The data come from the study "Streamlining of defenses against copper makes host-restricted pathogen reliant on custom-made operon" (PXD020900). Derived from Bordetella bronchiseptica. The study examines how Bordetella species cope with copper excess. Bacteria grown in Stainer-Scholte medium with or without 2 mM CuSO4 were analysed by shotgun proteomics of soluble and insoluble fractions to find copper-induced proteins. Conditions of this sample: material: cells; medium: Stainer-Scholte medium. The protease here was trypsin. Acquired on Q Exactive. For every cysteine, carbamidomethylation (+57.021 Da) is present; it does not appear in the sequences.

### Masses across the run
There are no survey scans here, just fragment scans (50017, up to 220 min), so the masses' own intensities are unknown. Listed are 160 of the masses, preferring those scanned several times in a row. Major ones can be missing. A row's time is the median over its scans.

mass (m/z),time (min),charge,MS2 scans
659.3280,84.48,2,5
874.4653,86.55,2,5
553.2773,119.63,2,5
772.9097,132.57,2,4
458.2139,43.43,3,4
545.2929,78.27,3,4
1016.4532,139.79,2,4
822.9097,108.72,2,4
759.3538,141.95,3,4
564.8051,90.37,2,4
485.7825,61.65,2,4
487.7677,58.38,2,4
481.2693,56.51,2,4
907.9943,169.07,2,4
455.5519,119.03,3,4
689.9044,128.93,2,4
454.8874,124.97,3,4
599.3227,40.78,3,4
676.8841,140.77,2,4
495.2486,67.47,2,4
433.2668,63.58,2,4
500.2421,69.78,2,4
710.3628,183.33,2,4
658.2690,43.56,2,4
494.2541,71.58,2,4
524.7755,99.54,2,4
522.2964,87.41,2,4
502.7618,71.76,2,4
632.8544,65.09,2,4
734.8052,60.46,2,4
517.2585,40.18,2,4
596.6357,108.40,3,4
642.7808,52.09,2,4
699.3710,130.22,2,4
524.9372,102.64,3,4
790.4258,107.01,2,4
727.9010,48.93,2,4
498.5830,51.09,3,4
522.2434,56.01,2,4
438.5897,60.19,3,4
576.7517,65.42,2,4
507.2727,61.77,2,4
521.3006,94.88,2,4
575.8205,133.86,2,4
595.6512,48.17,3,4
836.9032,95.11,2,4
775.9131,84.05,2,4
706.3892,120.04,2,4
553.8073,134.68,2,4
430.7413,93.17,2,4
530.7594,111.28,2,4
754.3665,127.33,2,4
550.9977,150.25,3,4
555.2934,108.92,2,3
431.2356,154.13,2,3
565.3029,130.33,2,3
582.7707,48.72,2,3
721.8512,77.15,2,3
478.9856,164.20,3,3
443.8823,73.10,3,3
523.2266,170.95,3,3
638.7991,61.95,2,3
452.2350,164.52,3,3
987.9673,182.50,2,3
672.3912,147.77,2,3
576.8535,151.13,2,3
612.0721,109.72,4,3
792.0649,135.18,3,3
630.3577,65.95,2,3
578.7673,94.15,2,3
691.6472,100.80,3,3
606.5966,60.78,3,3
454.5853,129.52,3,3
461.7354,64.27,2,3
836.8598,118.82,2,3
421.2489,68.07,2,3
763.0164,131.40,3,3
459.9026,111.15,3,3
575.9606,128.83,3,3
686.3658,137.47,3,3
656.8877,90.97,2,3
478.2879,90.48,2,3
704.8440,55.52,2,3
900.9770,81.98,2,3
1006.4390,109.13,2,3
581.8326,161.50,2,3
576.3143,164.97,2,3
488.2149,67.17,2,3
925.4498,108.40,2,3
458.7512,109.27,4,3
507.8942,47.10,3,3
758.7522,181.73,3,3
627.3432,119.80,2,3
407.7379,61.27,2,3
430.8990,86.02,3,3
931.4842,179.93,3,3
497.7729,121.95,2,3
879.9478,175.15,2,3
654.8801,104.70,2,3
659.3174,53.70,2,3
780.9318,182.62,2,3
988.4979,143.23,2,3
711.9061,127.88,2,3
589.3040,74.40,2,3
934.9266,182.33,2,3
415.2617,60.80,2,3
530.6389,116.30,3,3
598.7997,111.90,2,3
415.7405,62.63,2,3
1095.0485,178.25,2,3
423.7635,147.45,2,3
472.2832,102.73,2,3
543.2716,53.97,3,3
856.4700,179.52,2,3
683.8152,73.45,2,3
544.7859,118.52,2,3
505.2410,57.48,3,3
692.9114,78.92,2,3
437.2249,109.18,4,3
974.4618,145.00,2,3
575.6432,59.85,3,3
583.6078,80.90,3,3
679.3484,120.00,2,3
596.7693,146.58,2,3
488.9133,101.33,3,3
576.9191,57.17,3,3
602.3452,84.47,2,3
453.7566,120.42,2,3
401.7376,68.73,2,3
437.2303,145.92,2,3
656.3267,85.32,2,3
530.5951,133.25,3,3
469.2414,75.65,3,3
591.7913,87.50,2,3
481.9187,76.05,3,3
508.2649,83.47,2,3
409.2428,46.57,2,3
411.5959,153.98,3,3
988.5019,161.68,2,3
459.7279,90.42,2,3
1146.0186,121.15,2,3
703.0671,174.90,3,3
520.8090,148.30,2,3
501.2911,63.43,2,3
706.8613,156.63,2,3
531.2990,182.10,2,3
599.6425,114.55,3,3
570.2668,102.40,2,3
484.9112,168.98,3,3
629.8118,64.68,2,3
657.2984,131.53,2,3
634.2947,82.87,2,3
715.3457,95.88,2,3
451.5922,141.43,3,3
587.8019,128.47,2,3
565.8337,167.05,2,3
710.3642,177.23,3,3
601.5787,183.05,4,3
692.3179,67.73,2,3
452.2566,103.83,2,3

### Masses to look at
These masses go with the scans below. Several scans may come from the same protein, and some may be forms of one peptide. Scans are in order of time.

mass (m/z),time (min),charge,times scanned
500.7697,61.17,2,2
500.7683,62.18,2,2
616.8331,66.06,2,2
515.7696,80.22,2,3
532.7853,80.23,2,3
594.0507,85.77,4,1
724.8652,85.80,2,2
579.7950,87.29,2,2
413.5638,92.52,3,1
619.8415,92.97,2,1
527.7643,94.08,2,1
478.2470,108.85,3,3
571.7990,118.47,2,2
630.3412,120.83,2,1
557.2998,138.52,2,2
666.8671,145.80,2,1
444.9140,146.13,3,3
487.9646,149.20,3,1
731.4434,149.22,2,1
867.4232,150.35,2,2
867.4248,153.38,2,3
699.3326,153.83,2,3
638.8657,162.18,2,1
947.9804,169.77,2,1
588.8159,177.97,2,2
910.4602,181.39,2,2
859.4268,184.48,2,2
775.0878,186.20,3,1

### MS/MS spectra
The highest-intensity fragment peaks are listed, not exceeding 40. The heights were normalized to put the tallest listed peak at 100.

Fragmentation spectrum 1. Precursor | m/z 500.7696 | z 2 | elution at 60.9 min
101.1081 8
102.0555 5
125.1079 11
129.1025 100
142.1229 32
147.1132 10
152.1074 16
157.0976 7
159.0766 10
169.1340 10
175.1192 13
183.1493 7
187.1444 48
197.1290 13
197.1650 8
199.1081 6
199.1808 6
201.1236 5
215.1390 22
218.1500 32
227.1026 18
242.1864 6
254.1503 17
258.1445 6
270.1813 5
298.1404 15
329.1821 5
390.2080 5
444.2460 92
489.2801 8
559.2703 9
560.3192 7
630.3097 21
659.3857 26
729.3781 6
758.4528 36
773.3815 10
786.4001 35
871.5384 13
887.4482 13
Identified fragments: 147.1132 y_1+ +K; 218.1500 y_2+ +A; 444.2460 y_4+ +PE; 559.2703 y_5+ +D; 630.3097 y_6+ +A; 729.3781 y_7+ +V; 786.4001 y_8+ +G; 887.4482 y_9+ +T; 215.1390 b_2+ +LT; 129.1025 y_1-H2O+; 201.1236 y_2-NH3+; 329.1821 y_3-H2O+; 197.1290 b_2-H2O+; 254.1503 b_3-H2O+; 187.1444 a_2+; 157.0976 internal GV; 159.0766 internal TG; 199.1081 internal PE-CO; 227.1026 internal PE; 258.1445 internal TGV; 298.1404 internal PEA; 101.1081 imm(K); 102.0555 imm(E)
Top hit: LTGVADPEAK (0.99)
Protein: GMP synthase [glutamine-hydrolyzing] (guaA, Q7WK13)
Apparently also in the isolation window: KLVGIVTNR [z=2] - 175.1192 y_1+; 242.1864 b_2+; 390.2080 y_3+; 489.2801 y_4+; 659.3857 y_6+; 758.4528 y_7+; 871.5384 y_8+

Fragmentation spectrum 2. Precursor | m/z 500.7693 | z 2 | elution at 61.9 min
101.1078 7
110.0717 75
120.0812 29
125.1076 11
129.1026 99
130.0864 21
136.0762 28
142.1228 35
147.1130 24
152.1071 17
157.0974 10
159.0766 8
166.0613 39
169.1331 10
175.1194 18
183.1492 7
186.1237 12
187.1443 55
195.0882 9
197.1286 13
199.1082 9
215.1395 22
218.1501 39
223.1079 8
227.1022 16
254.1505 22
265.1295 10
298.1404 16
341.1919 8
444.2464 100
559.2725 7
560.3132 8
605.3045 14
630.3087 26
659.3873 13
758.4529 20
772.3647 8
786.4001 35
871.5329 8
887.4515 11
The same precursor as scan 1. Shared peaks include that scan's b_2+, y_1+, y_2+, y_4+, y_5+, y_6+, y_8+ and y_9+.
Identified fragments: 147.1130 y_1+ +K; 218.1501 y_2+ +A; 444.2464 y_4+ +PE; 559.2725 y_5+ +D; 630.3087 y_6+ +A; 786.4001 y_8+ +GV; 887.4515 y_9+ +T; 215.1395 b_2+ +LT; 129.1026 y_1-H2O+; 130.0864 y_1-NH3+; 197.1286 b_2-H2O+; 254.1505 b_3-H2O+; 187.1443 a_2+; 157.0974 internal GV; 159.0766 internal TG; 199.1082 internal PE-CO; 227.1022 internal PE; 298.1404 internal PEA; 101.1078 imm(K)
Top hit: LTGVADPEAK (0.99)
Protein: GMP synthase [glutamine-hydrolyzing] (guaA, Q7WK13)

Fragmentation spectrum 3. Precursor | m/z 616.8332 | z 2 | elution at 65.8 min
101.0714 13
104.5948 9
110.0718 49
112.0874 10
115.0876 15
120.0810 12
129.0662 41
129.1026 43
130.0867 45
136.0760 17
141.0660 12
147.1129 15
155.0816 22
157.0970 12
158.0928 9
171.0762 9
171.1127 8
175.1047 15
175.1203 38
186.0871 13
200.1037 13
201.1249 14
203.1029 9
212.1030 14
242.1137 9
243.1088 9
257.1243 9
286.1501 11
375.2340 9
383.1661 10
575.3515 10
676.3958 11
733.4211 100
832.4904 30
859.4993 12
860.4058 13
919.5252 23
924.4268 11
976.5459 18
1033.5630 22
Identified fragments: 175.1203 y_1+ +R; 375.2340 y_3+ +VT; 575.3515 y_5+ +TV; 676.3958 y_6+ +T; 733.4211 y_7+ +G; 832.4904 y_8+ +V; 919.5252 y_9+ +S; 976.5459 y_10+ +G; 1033.5630 y_11+ +G; 129.0662 b_2+ +AG; 200.1037 b_3+ +A; 257.1243 b_4+ +G; 158.0928 y_1-NH3+; 383.1661 b_6-H2O+; 101.0714 a_2+; 129.1026 internal VG-CO; 157.0970 internal VG; 186.0871 internal GAG; 201.1249 internal TV; 203.1029 internal TT; 243.1088 internal GAGG; 112.0874 imm(R-NH3)
Top hit: AGAGGSVGTTVVTR (0.99)
Protein: Tripartite tricarboxylate transporter family receptor (L490_2592, A0ABR4REV9)

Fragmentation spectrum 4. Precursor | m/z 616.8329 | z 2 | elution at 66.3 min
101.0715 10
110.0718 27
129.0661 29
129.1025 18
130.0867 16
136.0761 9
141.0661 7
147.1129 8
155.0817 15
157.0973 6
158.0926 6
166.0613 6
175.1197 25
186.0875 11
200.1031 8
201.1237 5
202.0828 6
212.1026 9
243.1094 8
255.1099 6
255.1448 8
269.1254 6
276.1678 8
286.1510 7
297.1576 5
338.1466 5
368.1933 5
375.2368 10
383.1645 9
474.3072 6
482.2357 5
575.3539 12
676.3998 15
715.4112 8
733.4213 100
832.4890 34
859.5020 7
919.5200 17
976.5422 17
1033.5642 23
Same precursor as scan 3. The peaks in common include scan 3's y_3+, y_5+, y_6+, y_7+, y_8+, y_9+, y_10+ and y_11+.
Identified fragments: 175.1197 y_1+ +R; 276.1678 y_2+ +T; 375.2368 y_3+ +V; 474.3072 y_4+ +V; 575.3539 y_5+ +T; 676.3998 y_6+ +T; 733.4213 y_7+ +G; 832.4890 y_8+ +V; 919.5200 y_9+ +S; 976.5422 y_10+ +G; 1033.5642 y_11+ +G; 129.0661 b_2+ +AG; 200.1031 b_3+ +A; 158.0926 y_1-NH3+; 715.4112 y_7-H2O+; 383.1645 b_6-H2O+; 482.2357 b_7-H2O+; 101.0715 a_2+; 129.1025 internal VG-CO; 157.0973 internal VG; 186.0875 internal GAG; 201.1237 internal TV; 202.0828 internal GGS; 243.1094 internal GAGG
Top hit: AGAGGSVGTTVVTR (0.99)
Protein: Tripartite tricarboxylate transporter family receptor (L490_2592, A0ABR4REV9)

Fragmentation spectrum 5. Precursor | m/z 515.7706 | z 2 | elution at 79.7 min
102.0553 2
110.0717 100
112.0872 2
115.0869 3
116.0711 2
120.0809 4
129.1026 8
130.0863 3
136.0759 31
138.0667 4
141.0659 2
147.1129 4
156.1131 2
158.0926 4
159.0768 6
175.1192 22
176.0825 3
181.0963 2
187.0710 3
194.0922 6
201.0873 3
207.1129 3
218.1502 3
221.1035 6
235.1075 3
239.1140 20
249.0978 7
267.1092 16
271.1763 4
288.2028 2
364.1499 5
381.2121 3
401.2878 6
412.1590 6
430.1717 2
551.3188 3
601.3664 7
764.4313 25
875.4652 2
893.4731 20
Identified fragments: 175.1192 y_1+ +R; 288.2028 y_2+ +L; 401.2878 y_3+ +L; 601.3664 y_5+ +AE; 764.4313 y_6+ +Y; 893.4731 y_7+ +E; 267.1092 b_2+ +HE; 430.1717 b_3+ +Y; 158.0926 y_1-NH3+; 271.1763 y_2-NH3+; 875.4652 y_7-H2O+; 249.0978 b_2-H2O+; 412.1590 b_3-H2O+; 239.1140 a_2+; 201.0873 internal AE; 207.1129 internal YA-CO; 235.1075 internal YA; 364.1499 internal EYA; 102.0553 imm(E); 110.0717 imm(H); 112.0872 imm(R-NH3); 136.0759 imm(Y)
Top hit: HEYAELLR (0.99)
Protein: GMP synthase [glutamine-hydrolyzing] (guaA, Q7WK13)

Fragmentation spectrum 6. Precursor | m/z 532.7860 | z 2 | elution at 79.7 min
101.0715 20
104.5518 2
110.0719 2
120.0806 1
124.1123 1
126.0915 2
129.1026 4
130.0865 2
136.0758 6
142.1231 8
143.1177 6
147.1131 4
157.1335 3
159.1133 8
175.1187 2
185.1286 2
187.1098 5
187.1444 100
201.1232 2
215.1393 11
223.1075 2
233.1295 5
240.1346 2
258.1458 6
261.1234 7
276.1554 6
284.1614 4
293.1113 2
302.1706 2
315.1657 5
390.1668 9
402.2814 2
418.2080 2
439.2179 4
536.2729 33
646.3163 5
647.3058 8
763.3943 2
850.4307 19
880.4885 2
Identified fragments: 147.1131 y_1+ +K; 276.1554 y_2+ +E; 439.2179 y_3+ +Y; 536.2729 y_4+ +P; 763.3943 y_6+ +VQ; 850.4307 y_7+ +S; 215.1393 b_2+ +TI; 302.1706 b_3+ +S; 129.1026 y_1-H2O+; 130.0865 y_1-NH3+; 258.1458 y_2-H2O+; 646.3163 y_5-H2O+; 647.3058 y_5-NH3+; 284.1614 b_3-H2O+; 187.1444 a_2+; 159.1133 internal SV-CO; 187.1098 internal SV; 201.1232 internal IS; 233.1295 internal PY-CO; 261.1234 internal PY; 293.1113 internal YE; 315.1657 internal SVQ; 390.1668 internal PYE; 101.0715 imm(Q); 136.0758 imm(Y)
Top hit: TISVQPYEK (0.99)
Protein: Ribosome-recycling factor (frr, Q7WJ91)

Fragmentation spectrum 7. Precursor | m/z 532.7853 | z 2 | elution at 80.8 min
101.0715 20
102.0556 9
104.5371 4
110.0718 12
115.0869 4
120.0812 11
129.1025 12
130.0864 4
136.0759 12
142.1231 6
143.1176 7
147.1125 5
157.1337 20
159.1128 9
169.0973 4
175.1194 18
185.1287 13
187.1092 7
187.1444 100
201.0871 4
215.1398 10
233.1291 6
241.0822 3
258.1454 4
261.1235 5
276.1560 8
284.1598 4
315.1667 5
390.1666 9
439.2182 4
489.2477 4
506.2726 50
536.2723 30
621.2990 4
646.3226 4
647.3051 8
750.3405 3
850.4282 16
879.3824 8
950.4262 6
The same precursor as scan 6. The peaks in common include scan 6's b_2+, y_1+, y_2+, y_3+, y_4+ and y_7+.
Identified fragments: 147.1125 y_1+ +K; 276.1560 y_2+ +E; 439.2182 y_3+ +Y; 536.2723 y_4+ +P; 850.4282 y_7+ +SVQ; 215.1398 b_2+ +TI; 129.1025 y_1-H2O+; 130.0864 y_1-NH3+; 258.1454 y_2-H2O+; 646.3226 y_5-H2O+; 647.3051 y_5-NH3+; 284.1598 b_3-H2O+; 187.1444 a_2+; 159.1128 internal SV-CO; 169.0973 internal SV-H2O; 187.1092 internal SV; 233.1291 internal PY-CO; 261.1235 internal PY; 315.1667 internal SVQ; 390.1666 internal PYE; 101.0715 imm(Q); 102.0556 imm(E); 136.0759 imm(Y)
Top hit: TISVQPYEK (0.99)
Protein: Ribosome-recycling factor (frr, Q7WJ91)

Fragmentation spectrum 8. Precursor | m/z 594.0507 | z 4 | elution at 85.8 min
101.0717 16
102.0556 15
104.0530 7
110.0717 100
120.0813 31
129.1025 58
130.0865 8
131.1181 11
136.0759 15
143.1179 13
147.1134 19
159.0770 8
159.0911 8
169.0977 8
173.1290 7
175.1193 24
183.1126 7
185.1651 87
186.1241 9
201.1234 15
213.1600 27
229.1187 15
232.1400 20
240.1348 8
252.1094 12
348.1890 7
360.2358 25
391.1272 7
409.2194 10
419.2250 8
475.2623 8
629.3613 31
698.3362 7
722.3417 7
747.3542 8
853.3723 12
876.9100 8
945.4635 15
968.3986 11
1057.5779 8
Identified fragments: none made
Top hit: unassigned

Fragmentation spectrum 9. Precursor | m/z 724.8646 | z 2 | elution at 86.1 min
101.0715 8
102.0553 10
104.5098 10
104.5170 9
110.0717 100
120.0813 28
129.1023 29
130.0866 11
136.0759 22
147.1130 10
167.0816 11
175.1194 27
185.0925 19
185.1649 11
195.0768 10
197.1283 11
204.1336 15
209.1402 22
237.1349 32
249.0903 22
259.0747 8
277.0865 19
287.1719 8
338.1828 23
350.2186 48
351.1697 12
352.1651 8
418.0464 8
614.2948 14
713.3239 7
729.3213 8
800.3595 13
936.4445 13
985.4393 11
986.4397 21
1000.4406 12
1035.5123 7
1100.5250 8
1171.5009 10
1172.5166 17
Identified fragments: 147.1130 y_1+ +K; 204.1336 y_2+ +G; 351.1697 y_3+ +M[Oxidation]; 713.3239 y_6+ +SQF; 1000.4406 y_9+ +DAT; 350.2186 b_3+ +IVH; 129.1023 y_1-H2O+; 130.0866 y_1-NH3+; 287.1719 y_3-CH4SO+; 936.4445 y_9-CH4SO+; 1035.5123 y_10-CH4SO+; 614.2948 b_11-H2O++; 185.1649 a_2+; 101.0715 imm(Q); 110.0717 imm(H); 120.0813 imm(F)
Top hit: IVHVDATSQFM[Oxidation]GK (0.99)
Protein: GMP synthase [glutamine-hydrolyzing] (guaA, Q7WK13)
Apparently also in the isolation window: M[Oxidation]EGEGQADFEYR [z=2] - 175.1194 y_1+; 277.0865 b_2+; 338.1828 y_2+; 729.3213 y_5+; 800.3595 y_6+; 985.4393 y_8+; 1171.5009 y_10+

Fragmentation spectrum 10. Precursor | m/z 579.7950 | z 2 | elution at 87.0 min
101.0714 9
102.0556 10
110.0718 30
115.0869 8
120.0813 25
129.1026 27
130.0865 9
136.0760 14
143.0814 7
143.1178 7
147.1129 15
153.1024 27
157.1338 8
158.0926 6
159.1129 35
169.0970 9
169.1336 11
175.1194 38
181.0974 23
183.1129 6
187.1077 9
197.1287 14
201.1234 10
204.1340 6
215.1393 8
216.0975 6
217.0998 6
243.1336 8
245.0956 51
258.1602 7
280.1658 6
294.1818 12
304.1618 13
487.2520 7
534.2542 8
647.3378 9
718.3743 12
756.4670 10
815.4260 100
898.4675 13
Identified fragments: 175.1194 y_1+ +R; 304.1618 y_2+ +E; 534.2542 y_4+ +TE; 647.3378 y_5+ +L; 718.3743 y_6+ +A; 815.4260 y_7+ +P; 197.1287 b_2+ +VP; 158.0926 y_1-NH3+; 898.4675 y_8-CH4SO+; 280.1658 b_3-CH4SO+; 169.1336 a_2+; 102.0556 imm(E)
Top hit: VPM[Oxidation]PALTEER (0.99)
Protein: Ribosome-recycling factor (frr, Q7WJ91)

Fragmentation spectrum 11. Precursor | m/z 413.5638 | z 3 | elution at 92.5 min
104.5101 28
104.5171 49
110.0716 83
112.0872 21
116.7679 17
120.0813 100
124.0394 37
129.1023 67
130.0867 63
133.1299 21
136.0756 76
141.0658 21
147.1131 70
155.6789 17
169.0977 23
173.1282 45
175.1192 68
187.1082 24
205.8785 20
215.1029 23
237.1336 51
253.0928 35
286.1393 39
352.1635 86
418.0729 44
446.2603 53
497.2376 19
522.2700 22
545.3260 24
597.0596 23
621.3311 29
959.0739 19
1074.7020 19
Identified fragments: 147.1131 y_1+ +K; 446.2603 y_4+ +DAL; 545.3260 y_5+ +V; 237.1336 b_2+ +VH; 352.1635 b_3+ +D; 522.2700 b_5+ +VA; 129.1023 y_1-H2O+; 130.0867 y_1-NH3+; 286.1393 internal DVA; 110.0716 imm(H)
Top hit: VHDVAATVDALK (0.99)
Protein: Dihydropteroate synthase (folP_1, A0ABR4R9C4)

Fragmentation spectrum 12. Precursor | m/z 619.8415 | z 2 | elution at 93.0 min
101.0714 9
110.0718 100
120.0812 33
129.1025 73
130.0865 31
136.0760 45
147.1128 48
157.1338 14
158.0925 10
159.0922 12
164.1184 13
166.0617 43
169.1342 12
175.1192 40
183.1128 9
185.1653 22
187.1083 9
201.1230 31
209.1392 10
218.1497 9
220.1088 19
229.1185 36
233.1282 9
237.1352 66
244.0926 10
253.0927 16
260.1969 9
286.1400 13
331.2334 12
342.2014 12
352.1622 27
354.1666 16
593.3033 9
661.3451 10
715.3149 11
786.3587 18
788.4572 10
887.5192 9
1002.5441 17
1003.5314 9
The same neutral mass as scan 11, in a different charge state and at about the same time. Shared peaks include scan 11's b_2+, b_3+ and y_1+.
Identified fragments: 147.1128 y_1+ +K; 260.1969 y_2+ +L; 331.2334 y_3+ +A; 788.4572 y_8+; 887.5192 y_9+ +V; 1002.5441 y_10+ +D; 237.1352 b_2+ +VH; 352.1622 b_3+ +D; 593.3033 b_6+ +VAA; 129.1025 y_1-H2O+; 130.0865 y_1-NH3+; 209.1392 a_2+; 286.1400 internal DVA; 110.0718 imm(H)
Top hit: VHDVAATVDALK (0.99)
Protein: Dihydropteroate synthase (folP_1, A0ABR4R9C4)

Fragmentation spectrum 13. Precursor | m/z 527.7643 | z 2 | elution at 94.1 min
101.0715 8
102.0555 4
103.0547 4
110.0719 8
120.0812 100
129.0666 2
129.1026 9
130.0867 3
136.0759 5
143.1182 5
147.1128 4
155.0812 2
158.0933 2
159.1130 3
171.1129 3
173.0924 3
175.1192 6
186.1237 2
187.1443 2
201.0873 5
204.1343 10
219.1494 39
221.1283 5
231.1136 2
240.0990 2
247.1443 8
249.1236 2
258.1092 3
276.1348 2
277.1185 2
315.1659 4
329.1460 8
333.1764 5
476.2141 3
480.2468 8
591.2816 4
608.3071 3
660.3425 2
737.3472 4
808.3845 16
Identified fragments: 147.1128 y_1+ +K; 204.1343 y_2+ +G; 129.0666 b_2+ +GA; 258.1092 b_3+ +E; 129.1026 y_1-H2O+; 130.0867 y_1-NH3+; 186.1237 y_2-H2O+; 240.0990 b_3-H2O+; 101.0715 a_2+; 173.0924 internal AE-CO; 201.0873 internal AE; 102.0555 imm(E); 120.0812 imm(F)
Top hit: GAEVLSM[Oxidation]FGK (0.30)
Protein: ABC transporter, solute-binding protein (L490_0761, A0ABR4RG38), if the peptide is right

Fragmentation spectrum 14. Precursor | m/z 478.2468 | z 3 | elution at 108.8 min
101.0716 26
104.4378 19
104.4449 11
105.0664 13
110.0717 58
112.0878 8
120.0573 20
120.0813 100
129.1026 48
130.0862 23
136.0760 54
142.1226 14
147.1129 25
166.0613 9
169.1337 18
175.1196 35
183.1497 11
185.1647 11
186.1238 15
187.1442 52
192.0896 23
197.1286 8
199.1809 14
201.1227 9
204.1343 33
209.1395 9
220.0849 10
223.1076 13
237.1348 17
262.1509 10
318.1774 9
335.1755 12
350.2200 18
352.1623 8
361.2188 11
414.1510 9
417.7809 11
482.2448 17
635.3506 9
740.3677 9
Compared with scan 9, this peptide measures about 16.00 Da lighter. The peaks in common include that scan's b_3+, y_1+ and y_2+. Shifted by that mass: scan 9's y_3+ to 335.1755.
Identified fragments: 147.1129 y_1+ +K; 204.1343 y_2+ +G; 335.1755 y_3+ +M; 482.2448 y_4+ +F; 350.2200 b_3+ +IVH; 635.3506 b_6+ +VDA; 318.1774 b_6++; 129.1026 y_1-H2O+; 130.0862 y_1-NH3+; 186.1238 y_2-H2O+; 185.1647 a_2+; 352.1623 internal HVD; 101.0716 imm(Q); 110.0717 imm(H); 120.0813 imm(F)
Top hit: IVHVDATSQFMGK (0.99)
Protein: GMP synthase [glutamine-hydrolyzing] (guaA, Q7WK13)

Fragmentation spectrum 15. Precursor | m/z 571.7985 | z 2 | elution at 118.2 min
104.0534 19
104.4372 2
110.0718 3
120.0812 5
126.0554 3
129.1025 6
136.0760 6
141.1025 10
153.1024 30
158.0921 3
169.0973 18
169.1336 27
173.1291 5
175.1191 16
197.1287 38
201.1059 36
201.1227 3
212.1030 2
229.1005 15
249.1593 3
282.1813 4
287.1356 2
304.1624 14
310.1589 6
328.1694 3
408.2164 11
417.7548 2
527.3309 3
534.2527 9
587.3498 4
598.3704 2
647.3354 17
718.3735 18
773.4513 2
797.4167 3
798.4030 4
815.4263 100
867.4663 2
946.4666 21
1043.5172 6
Relative to scan 10, this peptide measures about 15.99 Da lighter. Shared peaks include scan 10's b_2+, y_1+, y_2+, y_4+, y_5+, y_6+ and y_7+.
Identified fragments: 175.1191 y_1+ +R; 304.1624 y_2+ +E; 534.2527 y_4+ +TE; 647.3354 y_5+ +L; 718.3735 y_6+ +A; 815.4263 y_7+ +P; 408.2164 y_7++; 946.4666 y_8+ +M; 1043.5172 y_9+ +P; 197.1287 b_2+ +VP; 328.1694 b_3+ +M; 158.0921 y_1-NH3+; 287.1356 y_2-NH3+; 797.4167 y_7-H2O+; 798.4030 y_7-NH3+; 310.1589 b_3-H2O+; 169.1336 a_2+; 141.1025 internal PA-CO; 169.0973 internal PA; 201.1059 internal PM-CO; 229.1005 internal PM; 282.1813 internal PAL; 104.0534 imm(M)
Top hit: VPMPALTEER (0.99)
Protein: Ribosome-recycling factor (frr, Q7WJ91)

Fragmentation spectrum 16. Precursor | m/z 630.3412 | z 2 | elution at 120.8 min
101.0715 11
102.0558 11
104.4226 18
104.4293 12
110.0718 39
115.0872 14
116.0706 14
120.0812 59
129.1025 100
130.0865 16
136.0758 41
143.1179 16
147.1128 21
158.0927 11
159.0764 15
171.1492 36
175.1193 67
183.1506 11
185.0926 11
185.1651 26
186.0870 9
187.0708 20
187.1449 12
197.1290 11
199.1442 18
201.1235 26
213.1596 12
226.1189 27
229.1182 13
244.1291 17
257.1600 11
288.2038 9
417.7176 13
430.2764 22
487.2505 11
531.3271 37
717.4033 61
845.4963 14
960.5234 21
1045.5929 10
Identified fragments: 175.1193 y_1+ +R; 430.2764 y_4+ +GVV; 531.3271 y_5+ +T; 717.4033 y_6+ +W; 845.4963 y_7+ +K; 960.5234 y_8+ +D; 187.0708 b_2+ +AD; 158.0927 y_1-NH3+; 257.1600 y_2-NH3+; 159.0764 a_2+
Top hit: ADLDKWTGVVR (0.99)
Protein: Tripartite tricarboxylate transporter family receptor (L490_2592, A0ABR4REV9)

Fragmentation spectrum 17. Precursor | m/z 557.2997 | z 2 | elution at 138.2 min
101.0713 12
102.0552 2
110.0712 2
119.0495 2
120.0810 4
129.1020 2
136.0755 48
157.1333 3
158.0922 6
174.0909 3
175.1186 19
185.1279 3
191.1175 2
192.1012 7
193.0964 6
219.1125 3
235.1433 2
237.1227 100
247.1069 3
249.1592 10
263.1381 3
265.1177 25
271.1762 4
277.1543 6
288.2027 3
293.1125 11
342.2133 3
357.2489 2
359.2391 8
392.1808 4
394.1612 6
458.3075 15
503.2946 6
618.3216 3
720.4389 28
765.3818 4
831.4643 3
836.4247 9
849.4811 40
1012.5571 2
Identified fragments: 175.1186 y_1+ +R; 288.2027 y_2+ +L; 359.2391 y_3+ +A; 458.3075 y_4+ +V; 720.4389 y_6+ +YV; 849.4811 y_7+ +E; 265.1177 b_2+ +TY; 394.1612 b_3+ +E; 158.0922 y_1-NH3+; 271.1762 y_2-NH3+; 342.2133 y_3-NH3+; 831.4643 y_7-H2O+; 247.1069 b_2-H2O+; 237.1227 a_2+; 157.1333 internal AL-CO; 185.1279 internal AL; 235.1433 internal YV-CO; 263.1381 internal YV; 293.1125 internal YE; 392.1808 internal EYV; 102.0552 imm(E); 136.0755 imm(Y)
Top hit: TYEYVVALR (0.99)
Protein: GMP synthase [glutamine-hydrolyzing] (guaA, Q7WK13)

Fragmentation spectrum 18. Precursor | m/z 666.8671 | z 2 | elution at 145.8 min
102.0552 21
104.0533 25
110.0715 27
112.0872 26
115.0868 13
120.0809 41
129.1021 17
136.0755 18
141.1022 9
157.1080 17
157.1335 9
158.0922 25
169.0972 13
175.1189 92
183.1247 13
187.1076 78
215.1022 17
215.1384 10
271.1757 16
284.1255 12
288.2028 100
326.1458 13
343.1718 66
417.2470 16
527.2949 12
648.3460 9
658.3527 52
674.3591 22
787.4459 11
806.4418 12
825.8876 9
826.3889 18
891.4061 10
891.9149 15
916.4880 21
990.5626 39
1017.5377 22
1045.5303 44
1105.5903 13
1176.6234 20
Identified fragments: 175.1189 y_1+ +R; 288.2028 y_2+ +L; 417.2470 y_3+ +E; 806.4418 y_6+ +FIE; 990.5626 y_8+ +AI; 1105.5903 y_9+ +D; 1176.6234 y_10+ +A; 343.1718 b_3+ +RAD; 527.2949 b_5+ +AI; 674.3591 b_6+ +F; 787.4459 b_7+ +I; 916.4880 b_8+ +E; 1045.5303 b_9+ +E; 157.1080 y_1-H2O+; 158.0922 y_1-NH3+; 271.1757 y_2-NH3+; 326.1458 b_3-NH3+; 1017.5377 a_9+; 658.3527 parent-NH3++; 102.0552 imm(E); 112.0872 imm(R-NH3); 120.0809 imm(F)
Top hit: RADAIFIEELR (0.99)
Protein: GMP synthase [glutamine-hydrolyzing] (guaA, Q7WK13)

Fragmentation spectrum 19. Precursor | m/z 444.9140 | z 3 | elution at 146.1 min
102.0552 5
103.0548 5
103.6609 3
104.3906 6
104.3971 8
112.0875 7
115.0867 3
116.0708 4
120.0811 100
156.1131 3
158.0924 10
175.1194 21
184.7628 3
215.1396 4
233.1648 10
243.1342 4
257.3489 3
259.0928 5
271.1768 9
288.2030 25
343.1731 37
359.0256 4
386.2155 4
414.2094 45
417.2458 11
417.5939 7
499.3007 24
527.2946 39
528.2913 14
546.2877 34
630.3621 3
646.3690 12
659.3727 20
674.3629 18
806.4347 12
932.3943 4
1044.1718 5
Same neutral mass as scan 18, at another charge and at about the same time. Recurring here: scan 18's b_3+, b_5+, b_6+, y_1+, y_2+, y_3+ and y_6+.
Identified fragments: 175.1194 y_1+ +R; 288.2030 y_2+ +L; 417.2458 y_3+ +E; 546.2877 y_4+ +E; 659.3727 y_5+ +I; 806.4347 y_6+ +F; 343.1731 b_3+ +RAD; 414.2094 b_4+ +A; 527.2946 b_5+ +I; 674.3629 b_6+ +F; 158.0924 y_1-NH3+; 271.1768 y_2-NH3+; 386.2155 a_4+; 499.3007 a_5+; 646.3690 a_6+; 215.1396 internal IE-CO; 243.1342 internal IE; 259.0928 internal EE; 102.0552 imm(E); 112.0875 imm(R-NH3); 120.0811 imm(F)
Top hit: RADAIFIEELR (0.99)
Protein: GMP synthase [glutamine-hydrolyzing] (guaA, Q7WK13)

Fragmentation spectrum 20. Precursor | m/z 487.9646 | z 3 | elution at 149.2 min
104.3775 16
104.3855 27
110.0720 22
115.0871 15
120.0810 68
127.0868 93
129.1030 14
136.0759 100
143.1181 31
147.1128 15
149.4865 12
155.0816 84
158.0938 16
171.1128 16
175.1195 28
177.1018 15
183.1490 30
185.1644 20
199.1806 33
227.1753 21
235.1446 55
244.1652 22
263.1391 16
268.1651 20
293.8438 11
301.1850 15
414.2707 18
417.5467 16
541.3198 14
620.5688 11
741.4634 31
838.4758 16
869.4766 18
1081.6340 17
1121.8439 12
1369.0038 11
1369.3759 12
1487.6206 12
Identified fragments: 147.1128 y_1+ +K; 244.1652 y_2+ +P; 301.1850 y_3+ +G; 414.2707 y_4+ +L; 869.4766 y_8+; 1081.6340 y_10+ +LV; 541.3198 y_10++; 155.0816 b_2+ +GP; 268.1651 b_3+ +L; 129.1030 y_1-H2O+; 127.0868 a_2+
Top hit: GPLILVSRPDLGPK (0.99)
Protein: Tripartite tricarboxylate transporter family receptor (L490_2592, A0ABR4REV9)

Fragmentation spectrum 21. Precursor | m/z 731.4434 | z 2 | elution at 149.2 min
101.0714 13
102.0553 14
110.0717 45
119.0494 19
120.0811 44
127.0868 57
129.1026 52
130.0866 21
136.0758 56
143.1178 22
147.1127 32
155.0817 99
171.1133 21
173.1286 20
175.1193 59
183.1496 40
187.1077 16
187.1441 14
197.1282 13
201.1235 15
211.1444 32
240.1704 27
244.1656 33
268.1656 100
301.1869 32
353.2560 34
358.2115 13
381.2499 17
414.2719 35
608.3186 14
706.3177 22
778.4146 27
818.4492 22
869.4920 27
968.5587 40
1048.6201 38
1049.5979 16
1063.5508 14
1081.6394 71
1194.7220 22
The same neutral mass as scan 20, in a different charge state and at about the same time. Shared peaks include that scan's b_2+, b_3+, y_1+, y_2+, y_3+, y_4+, y_8+ and y_10+.
Identified fragments: 147.1127 y_1+ +K; 244.1656 y_2+ +P; 301.1869 y_3+ +G; 414.2719 y_4+ +L; 869.4920 y_8+; 968.5587 y_9+ +V; 1081.6394 y_10+ +L; 1194.7220 y_11+ +I; 155.0817 b_2+ +GP; 268.1656 b_3+ +L; 381.2499 b_4+ +I; 1048.6201 b_10+; 129.1026 y_1-H2O+; 130.0866 y_1-NH3+; 127.0868 a_2+; 240.1704 a_3+; 353.2560 a_4+; 143.1178 internal LG-CO; 171.1133 internal LG; 183.1496 internal PL-CO; 187.1077 internal VS; 211.1444 internal PL
Top hit: GPLILVSRPDLGPK (0.99)
Protein: Tripartite tricarboxylate transporter family receptor (L490_2592, A0ABR4REV9)

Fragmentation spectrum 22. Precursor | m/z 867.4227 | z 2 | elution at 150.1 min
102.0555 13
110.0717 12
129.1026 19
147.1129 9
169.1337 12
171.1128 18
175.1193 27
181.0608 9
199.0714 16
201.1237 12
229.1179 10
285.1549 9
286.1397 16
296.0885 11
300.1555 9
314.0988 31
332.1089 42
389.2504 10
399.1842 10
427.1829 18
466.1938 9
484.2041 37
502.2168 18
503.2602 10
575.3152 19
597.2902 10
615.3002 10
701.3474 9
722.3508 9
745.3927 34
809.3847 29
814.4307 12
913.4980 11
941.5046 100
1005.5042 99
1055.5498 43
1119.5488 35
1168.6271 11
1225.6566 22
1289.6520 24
Identified fragments: 175.1193 y_1+ +R; 389.2504 y_3+ +TI; 575.3152 y_5+ +GE; 722.3508 y_6+ +M[Oxidation]; 809.3847 y_7+ +S; 1005.5042 y_9+ +PV; 503.2602 y_9++; 1119.5488 y_10+ +N; 1289.6520 y_12+ +GL; 332.1089 b_3+ +ESD; 502.2168 b_5+ +LG; 615.3002 b_6+ +L; 941.5046 y_9-CH4SO+; 1055.5498 y_10-CH4SO+; 1168.6271 y_11-CH4SO+; 1225.6566 y_12-CH4SO+; 199.0714 b_2-H2O+; 314.0988 b_3-H2O+; 427.1829 b_4-H2O+; 484.2041 b_5-H2O+; 597.2902 b_6-H2O+; 102.0555 a_1+; 171.1128 internal LG; 201.1237 internal DL-CO; 229.1179 internal DL; 285.1549 internal GLN; 286.1397 internal DLG
Top hit: ESDLGLNPVSM[Oxidation]GETIR (0.99)
Protein: Ribosome-recycling factor (frr, Q7WJ91)

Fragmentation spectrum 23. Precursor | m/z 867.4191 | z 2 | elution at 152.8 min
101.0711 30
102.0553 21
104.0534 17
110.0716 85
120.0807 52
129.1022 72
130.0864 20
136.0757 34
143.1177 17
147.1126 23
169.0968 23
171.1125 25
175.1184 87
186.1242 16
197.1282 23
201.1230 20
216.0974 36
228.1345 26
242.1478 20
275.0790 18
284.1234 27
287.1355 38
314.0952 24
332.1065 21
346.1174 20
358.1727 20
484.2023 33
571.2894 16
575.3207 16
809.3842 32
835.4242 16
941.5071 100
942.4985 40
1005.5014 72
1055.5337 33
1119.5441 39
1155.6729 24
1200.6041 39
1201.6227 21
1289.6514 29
The same precursor as scan 22, but 3 min later. The peaks in common include that scan's b_3+, y_1+, y_7+, y_9+, y_10+ and y_12+.
Identified fragments: 175.1184 y_1+ +R; 809.3842 y_7+; 1005.5014 y_9+ +PV; 1119.5441 y_10+ +N; 1289.6514 y_12+ +GL; 332.1065 b_3+ +ESD; 941.5071 y_9-CH4SO+; 314.0952 b_3-H2O+; 484.2023 b_5-H2O+; 102.0553 a_1+; 835.4242 parent-CH4SO++; 104.0534 imm(M)
Top hit: ESDLGLNPVSM[Oxidation]GETIR (0.90)
Protein: Ribosome-recycling factor (frr, Q7WJ91)

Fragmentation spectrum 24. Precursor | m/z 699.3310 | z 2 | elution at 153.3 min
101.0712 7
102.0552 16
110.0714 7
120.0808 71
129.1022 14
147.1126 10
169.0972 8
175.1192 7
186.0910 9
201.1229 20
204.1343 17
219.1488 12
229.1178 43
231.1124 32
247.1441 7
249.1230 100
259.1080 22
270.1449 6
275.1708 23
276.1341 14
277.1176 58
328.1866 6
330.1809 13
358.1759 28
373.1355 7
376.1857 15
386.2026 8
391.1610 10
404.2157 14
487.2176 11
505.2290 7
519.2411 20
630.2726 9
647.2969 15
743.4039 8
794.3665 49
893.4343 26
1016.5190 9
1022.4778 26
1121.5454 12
Identified fragments: 147.1126 y_1+ +K; 204.1343 y_2+ +G; 275.1708 y_3+ +A; 404.2157 y_4+ +E; 519.2411 y_5+ +D; 647.2969 y_6+ +Q; 794.3665 y_7+ +F; 893.4343 y_8+ +V; 1022.4778 y_9+ +E; 1121.5454 y_10+ +V; 277.1176 b_2+ +EF; 376.1857 b_3+ +V; 505.2290 b_4+ +E; 129.1022 y_1-H2O+; 386.2026 y_4-H2O+; 630.2726 y_6-NH3+; 259.1080 b_2-H2O+; 358.1759 b_3-H2O+; 487.2176 b_4-H2O+; 102.0552 a_1+; 249.1230 a_2+; 201.1229 internal VE-CO; 219.1488 internal FV-CO; 229.1178 internal VE; 247.1441 internal FV; 276.1341 internal FQ; 328.1866 internal VEV; 373.1355 internal QDE; 391.1610 internal FQD; 101.0712 imm(Q); 120.0808 imm(F)
Top hit: EFVEVFQDEAGK (0.99)
Protein: GMP synthase [glutamine-hydrolyzing] (guaA, Q7WK13)

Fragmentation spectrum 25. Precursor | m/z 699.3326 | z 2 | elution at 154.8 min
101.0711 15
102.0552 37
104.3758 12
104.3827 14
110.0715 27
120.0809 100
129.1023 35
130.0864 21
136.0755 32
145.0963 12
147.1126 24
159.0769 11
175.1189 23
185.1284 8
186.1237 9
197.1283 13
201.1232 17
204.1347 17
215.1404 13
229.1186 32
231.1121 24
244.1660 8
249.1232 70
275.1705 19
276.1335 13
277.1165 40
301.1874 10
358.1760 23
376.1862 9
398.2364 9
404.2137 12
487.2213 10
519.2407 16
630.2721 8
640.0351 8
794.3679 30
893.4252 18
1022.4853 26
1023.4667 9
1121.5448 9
Same precursor as scan 24. Recurring here: that scan's y_1+, y_2+, y_3+, y_4+, y_5+, y_7+, y_9+ and y_10+.
Identified fragments: 147.1126 y_1+ +K; 204.1347 y_2+ +G; 275.1705 y_3+ +A; 404.2137 y_4+ +E; 519.2407 y_5+ +D; 794.3679 y_7+ +FQ; 1022.4853 y_9+ +EV; 1121.5448 y_10+ +V; 277.1165 b_2+ +EF; 376.1862 b_3+ +V; 129.1023 y_1-H2O+; 130.0864 y_1-NH3+; 186.1237 y_2-H2O+; 630.2721 y_6-NH3+; 358.1760 b_3-H2O+; 487.2213 b_4-H2O+; 102.0552 a_1+; 249.1232 a_2+; 201.1232 internal VE-CO; 229.1186 internal VE; 276.1335 internal FQ; 101.0711 imm(Q); 120.0809 imm(F)
Top hit: EFVEVFQDEAGK (0.99)
Protein: GMP synthase [glutamine-hydrolyzing] (guaA, Q7WK13)

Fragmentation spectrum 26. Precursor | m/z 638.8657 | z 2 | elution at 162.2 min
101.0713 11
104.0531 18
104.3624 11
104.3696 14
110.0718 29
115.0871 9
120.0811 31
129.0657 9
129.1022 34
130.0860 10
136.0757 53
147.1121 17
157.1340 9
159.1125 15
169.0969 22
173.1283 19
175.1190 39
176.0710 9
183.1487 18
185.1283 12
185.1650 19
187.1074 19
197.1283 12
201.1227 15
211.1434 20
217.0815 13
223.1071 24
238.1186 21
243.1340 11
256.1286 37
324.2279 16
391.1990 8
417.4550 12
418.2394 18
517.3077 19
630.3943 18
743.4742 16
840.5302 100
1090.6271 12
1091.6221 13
Identified fragments: 175.1190 y_1+ +R; 418.2394 y_4+ +GVS; 517.3077 y_5+ +V; 630.3943 y_6+ +L; 743.4742 y_7+ +L; 840.5302 y_8+ +P; 1090.6271 y_10+ +SY; 187.1074 b_2+ +VS; 169.0969 b_2-H2O+; 256.1286 b_3-H2O+; 159.1125 a_2+; 183.1487 internal PL-CO; 211.1434 internal PL; 324.2279 internal PLL; 136.0757 imm(Y); 1091.6221 y_10+ M+1
Top hit: VSSYPLLVGVSR (0.99)
Protein: Dihydropteroate synthase (folP_1, A0ABR4R9C4)

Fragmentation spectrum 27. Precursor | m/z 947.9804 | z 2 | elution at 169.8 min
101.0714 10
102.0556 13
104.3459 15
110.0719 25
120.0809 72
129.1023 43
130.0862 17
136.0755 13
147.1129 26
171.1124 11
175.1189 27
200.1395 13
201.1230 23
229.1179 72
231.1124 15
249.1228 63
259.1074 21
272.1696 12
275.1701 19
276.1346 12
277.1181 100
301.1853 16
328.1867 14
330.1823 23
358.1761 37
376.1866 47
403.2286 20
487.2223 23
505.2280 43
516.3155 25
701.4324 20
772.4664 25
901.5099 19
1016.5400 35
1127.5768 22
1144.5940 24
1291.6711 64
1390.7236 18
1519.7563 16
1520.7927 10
Compared with scan 25, the neutral mass is about 497.30 Da heavier. The peaks in common include that scan's b_2+, b_3+ and y_1+. Shifted by that mass: scan 25's y_2+ to 701.4324 (y_7+ here), y_3+ to 772.4664 (y_8+ here), y_4+ to 901.5099 (y_9+ here), y_5+ to 1016.5400 (y_10+ here), y_7+ to 1291.6711 (y_12+ here).
Identified fragments: 147.1129 y_1+ +K; 275.1701 y_3+ +GA; 403.2286 y_4+ +Q; 516.3155 y_5+ +L; 701.4324 y_7+ +GK; 772.4664 y_8+ +A; 901.5099 y_9+ +E; 1016.5400 y_10+ +D; 1144.5940 y_11+ +Q; 1291.6711 y_12+ +F; 1390.7236 y_13+ +V; 1519.7563 y_14+ +E; 277.1181 b_2+ +EF; 376.1866 b_3+ +V; 505.2280 b_4+ +E; 129.1023 y_1-H2O+; 130.0862 y_1-NH3+; 200.1395 y_2-H2O+; 201.1230 y_2-NH3+; 1127.5768 y_11-NH3+; 259.1074 b_2-H2O+; 358.1761 b_3-H2O+; 487.2223 b_4-H2O+; 102.0556 a_1+; 249.1228 a_2+; 229.1179 internal VE; 276.1346 internal FQ; 328.1867 internal VEV; 101.0714 imm(Q); 120.0809 imm(F)
Top hit: EFVEVFQDEAGKLQGAK (0.99)
Protein: GMP synthase [glutamine-hydrolyzing] (guaA, Q7WK13)

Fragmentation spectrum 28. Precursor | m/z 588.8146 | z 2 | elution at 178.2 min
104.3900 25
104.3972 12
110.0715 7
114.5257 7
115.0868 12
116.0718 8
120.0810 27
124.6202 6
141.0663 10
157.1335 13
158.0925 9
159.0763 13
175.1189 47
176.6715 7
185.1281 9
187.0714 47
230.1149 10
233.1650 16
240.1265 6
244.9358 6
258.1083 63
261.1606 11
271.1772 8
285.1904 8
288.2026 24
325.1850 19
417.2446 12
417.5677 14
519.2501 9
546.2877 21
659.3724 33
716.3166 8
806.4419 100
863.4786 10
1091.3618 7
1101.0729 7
Against scan 18, the neutral mass is about 156.11 Da lighter. Recurring here: that scan's y_1+, y_2+, y_3+ and y_6+. Shifted by that mass: scan 18's b_3+ to 187.0714 (b_2+ here).
Identified fragments: 175.1189 y_1+ +R; 288.2026 y_2+ +L; 417.2446 y_3+ +E; 546.2877 y_4+ +E; 659.3724 y_5+ +I; 806.4419 y_6+ +F; 187.0714 b_2+ +AD; 258.1083 b_3+ +A; 158.0925 y_1-NH3+; 271.1772 y_2-NH3+; 159.0763 a_2+; 230.1149 a_3+; 157.1335 internal AI-CO; 185.1281 internal AI; 233.1650 internal IF-CO; 261.1606 internal IF; 120.0810 imm(F)
Top hit: ADAIFIEELR (0.99)
Protein: GMP synthase [glutamine-hydrolyzing] (guaA, Q7WK13)

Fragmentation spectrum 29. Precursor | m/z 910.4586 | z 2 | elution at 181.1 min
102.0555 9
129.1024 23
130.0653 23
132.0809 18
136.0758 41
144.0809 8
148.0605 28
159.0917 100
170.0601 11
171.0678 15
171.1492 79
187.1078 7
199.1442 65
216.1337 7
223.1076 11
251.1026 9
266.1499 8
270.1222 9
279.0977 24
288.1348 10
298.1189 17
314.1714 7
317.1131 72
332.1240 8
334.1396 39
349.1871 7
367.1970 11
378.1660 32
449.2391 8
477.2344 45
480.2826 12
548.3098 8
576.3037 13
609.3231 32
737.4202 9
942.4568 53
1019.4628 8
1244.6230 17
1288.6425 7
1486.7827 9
Identified fragments: 148.0605 y_1+ +E; 334.1396 y_2+ +W; 942.4568 y_8+; 1244.6230 y_11+ +SSK; 199.1442 b_2+ +VV; 477.2344 b_4+ +YD; 576.3037 b_5+ +V; 1486.7827 b_14+; 171.1492 a_2+; 449.2391 a_4+; 548.3098 a_5+; 187.1078 internal VS; 216.1337 internal SK; 251.1026 internal YD-CO; 266.1499 internal PPA; 279.0977 internal YD; 367.1970 internal PPAT; 378.1660 internal VYD; 480.2826 internal PPATI; 609.3231 internal PPATIE; 102.0555 imm(E); 136.0758 imm(Y); 159.0917 imm(W)
Top hit: VVYDVSSKPPATIEWE (0.90)
Protein: GMP synthase [glutamine-hydrolyzing] (guaA, Q7WK13)

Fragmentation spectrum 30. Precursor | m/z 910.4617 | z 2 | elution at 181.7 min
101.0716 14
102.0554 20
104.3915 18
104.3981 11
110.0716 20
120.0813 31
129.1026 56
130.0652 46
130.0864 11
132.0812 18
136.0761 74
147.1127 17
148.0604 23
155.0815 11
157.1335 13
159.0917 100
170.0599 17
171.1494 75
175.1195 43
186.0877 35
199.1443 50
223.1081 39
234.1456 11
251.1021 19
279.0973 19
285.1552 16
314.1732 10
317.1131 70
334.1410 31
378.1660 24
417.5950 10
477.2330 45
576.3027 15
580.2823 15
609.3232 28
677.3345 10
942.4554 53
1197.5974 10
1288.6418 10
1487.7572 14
The same precursor as scan 29. Recurring here: that scan's b_2+, b_4+, b_5+, y_1+, y_2+ and y_8+.
Identified fragments: 148.0604 y_1+ +E; 334.1410 y_2+ +W; 942.4554 y_8+; 199.1443 b_2+ +VV; 477.2330 b_4+ +YD; 576.3027 b_5+ +V; 171.1494 a_2+; 251.1021 internal YD-CO; 279.0973 internal YD; 378.1660 internal VYD; 609.3232 internal PPATIE; 102.0554 imm(E); 136.0761 imm(Y); 159.0917 imm(W)
Top hit: VVYDVSSKPPATIEWE (0.90)
Protein: GMP synthase [glutamine-hydrolyzing] (guaA, Q7WK13)

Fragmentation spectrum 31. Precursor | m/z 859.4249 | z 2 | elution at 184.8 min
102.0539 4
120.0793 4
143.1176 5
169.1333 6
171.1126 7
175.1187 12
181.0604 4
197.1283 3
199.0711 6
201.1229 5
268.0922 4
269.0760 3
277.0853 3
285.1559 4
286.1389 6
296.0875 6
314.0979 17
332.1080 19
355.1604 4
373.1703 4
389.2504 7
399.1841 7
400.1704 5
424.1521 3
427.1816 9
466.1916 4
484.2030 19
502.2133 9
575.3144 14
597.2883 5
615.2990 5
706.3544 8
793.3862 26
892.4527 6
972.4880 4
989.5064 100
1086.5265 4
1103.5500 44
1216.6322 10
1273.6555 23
Relative to scan 23, this peptide measures about 15.99 Da lighter. Shared peaks include scan 23's b_3+ and y_1+. Moved by the same mass: that scan's y_7+ to 793.3862, y_9+ to 989.5064, y_10+ to 1103.5500, y_12+ to 1273.6555.
Identified fragments: 175.1187 y_1+ +R; 389.2504 y_3+ +TI; 575.3144 y_5+ +GE; 706.3544 y_6+ +M; 793.3862 y_7+ +S; 892.4527 y_8+ +V; 989.5064 y_9+ +P; 1103.5500 y_10+ +N; 1216.6322 y_11+ +L; 1273.6555 y_12+ +G; 332.1080 b_3+ +ESD; 502.2133 b_5+ +LG; 615.2990 b_6+ +L; 972.4880 y_9-NH3+; 1086.5265 y_10-NH3+; 199.0711 b_2-H2O+; 314.0979 b_3-H2O+; 427.1816 b_4-H2O+; 484.2030 b_5-H2O+; 597.2883 b_6-H2O+; 102.0539 a_1+; 143.1176 internal LG-CO; 169.1333 internal PV-CO; 171.1126 internal LG; 197.1283 internal PV; 285.1559 internal GLN; 286.1389 internal DLG; 373.1703 internal SDLG
Top hit: ESDLGLNPVSMGETIR (0.99)
Protein: Ribosome-recycling factor (frr, Q7WJ91)

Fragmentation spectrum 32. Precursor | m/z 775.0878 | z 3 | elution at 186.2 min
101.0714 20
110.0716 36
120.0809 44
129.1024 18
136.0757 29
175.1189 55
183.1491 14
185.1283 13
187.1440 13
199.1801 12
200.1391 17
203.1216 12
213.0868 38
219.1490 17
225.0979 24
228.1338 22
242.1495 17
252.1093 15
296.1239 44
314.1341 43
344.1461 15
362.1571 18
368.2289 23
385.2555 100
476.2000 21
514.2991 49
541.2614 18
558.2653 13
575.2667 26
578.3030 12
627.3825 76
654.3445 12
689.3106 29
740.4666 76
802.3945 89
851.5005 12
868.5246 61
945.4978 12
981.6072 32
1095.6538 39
Identified fragments: 175.1189 y_1+ +R; 385.2555 y_3+ +PL; 514.2991 y_4+ +E; 627.3825 y_5+ +L; 740.4666 y_6+ +L; 868.5246 y_7+ +Q; 981.6072 y_8+ +L; 1095.6538 y_9+ +N; 225.0979 b_2+ +SH; 362.1571 b_3+ +H; 476.2000 b_4+ +N; 575.2667 b_5+ +V; 689.3106 b_7+ +GG; 802.3945 b_8+ +L; 558.2653 b_11++ +PDT; 368.2289 y_3-NH3+; 851.5005 y_7-NH3+; 344.1461 b_3-H2O+; 200.1391 internal LN-CO; 213.0868 internal PD; 228.1338 internal LN; 242.1495 internal LQ; 252.1093 internal HN; 296.1239 internal PDT-H2O; 314.1341 internal PDT; 541.2614 internal PDTLN; 654.3445 internal PDTLNL; 101.0714 imm(Q); 110.0716 imm(H)
Top hit: SHHNVGGLPDTLNLQLLEPLR (0.99)
Protein: GMP synthase [glutamine-hydrolyzing] (guaA, Q7WK13)

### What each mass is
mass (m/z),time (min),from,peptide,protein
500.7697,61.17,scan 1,LTGVADPEAK,guaA
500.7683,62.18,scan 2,LTGVADPEAK,guaA
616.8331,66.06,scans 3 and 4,AGAGGSVGTTVVTR,Tripartite tricarboxylate transporter family receptor (A0ABR4REV9)
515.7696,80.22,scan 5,HEYAELLR,guaA
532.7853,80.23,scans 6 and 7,TISVQPYEK,frr
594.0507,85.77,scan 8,unassigned,-
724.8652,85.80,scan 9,IVHVDATSQFM[Oxidation]GK,guaA
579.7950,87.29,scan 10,VPM[Oxidation]PALTEER,frr
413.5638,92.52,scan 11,VHDVAATVDALK,Dihydropteroate synthase (A0ABR4R9C4)
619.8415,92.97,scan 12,VHDVAATVDALK,Dihydropteroate synthase (A0ABR4R9C4)
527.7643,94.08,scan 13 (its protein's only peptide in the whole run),GAEVLSM[Oxidation]FGK (only a guess),"ABC transporter, solute-binding protein (A0ABR4RG38), if the peptide is right (rests on one peptide)"
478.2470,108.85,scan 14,IVHVDATSQFMGK,guaA
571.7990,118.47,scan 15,VPMPALTEER,frr
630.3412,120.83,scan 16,ADLDKWTGVVR,Tripartite tricarboxylate transporter family receptor (A0ABR4REV9)
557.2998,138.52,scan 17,TYEYVVALR,guaA
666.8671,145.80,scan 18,RADAIFIEELR,guaA
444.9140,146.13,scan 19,RADAIFIEELR,guaA
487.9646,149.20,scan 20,GPLILVSRPDLGPK,Tripartite tricarboxylate transporter family receptor (A0ABR4REV9)
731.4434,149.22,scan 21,GPLILVSRPDLGPK,Tripartite tricarboxylate transporter family receptor (A0ABR4REV9)
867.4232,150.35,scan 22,ESDLGLNPVSM[Oxidation]GETIR,frr
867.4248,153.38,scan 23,ESDLGLNPVSM[Oxidation]GETIR,frr
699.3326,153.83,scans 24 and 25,EFVEVFQDEAGK,guaA
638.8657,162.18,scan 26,VSSYPLLVGVSR,Dihydropteroate synthase (A0ABR4R9C4)
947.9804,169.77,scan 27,EFVEVFQDEAGKLQGAK,guaA
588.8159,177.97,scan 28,ADAIFIEELR,guaA
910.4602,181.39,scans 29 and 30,VVYDVSSKPPATIEWE,guaA
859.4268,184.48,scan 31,ESDLGLNPVSMGETIR,frr
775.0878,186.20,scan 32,SHHNVGGLPDTLNLQLLEPLR,guaA

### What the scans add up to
- Scans 1, 2, 5, 9, 14, 17, 18, 19, 24, 25, 27, 28, 29, 30 and 32: 10 peptides of GMP synthase [glutamine-hydrolyzing] (guaA, Q7WK13). These scans cover residues 283-305, 312-328, 355-375, 416-434, 470-478 and 515-530 of its 530 residues.
- Scans 3, 4, 16, 20 and 21: 3 peptides of Tripartite tricarboxylate transporter family receptor (L490_2592, A0ABR4REV9). These scans cover residues 78-91, 134-147 and 314-324 of its 331 residues.
- Scans 6, 7, 10, 15, 22, 23 and 31: 3 peptides of Ribosome-recycling factor (frr, Q7WJ91). These scans cover residues 65-73 and 85-110 of its 186 residues.
- Scans 11, 12 and 26: 2 peptides of Dihydropteroate synthase (folP_1, A0ABR4R9C4). These scans cover residues 210-221 and 257-268 of its 280 residues.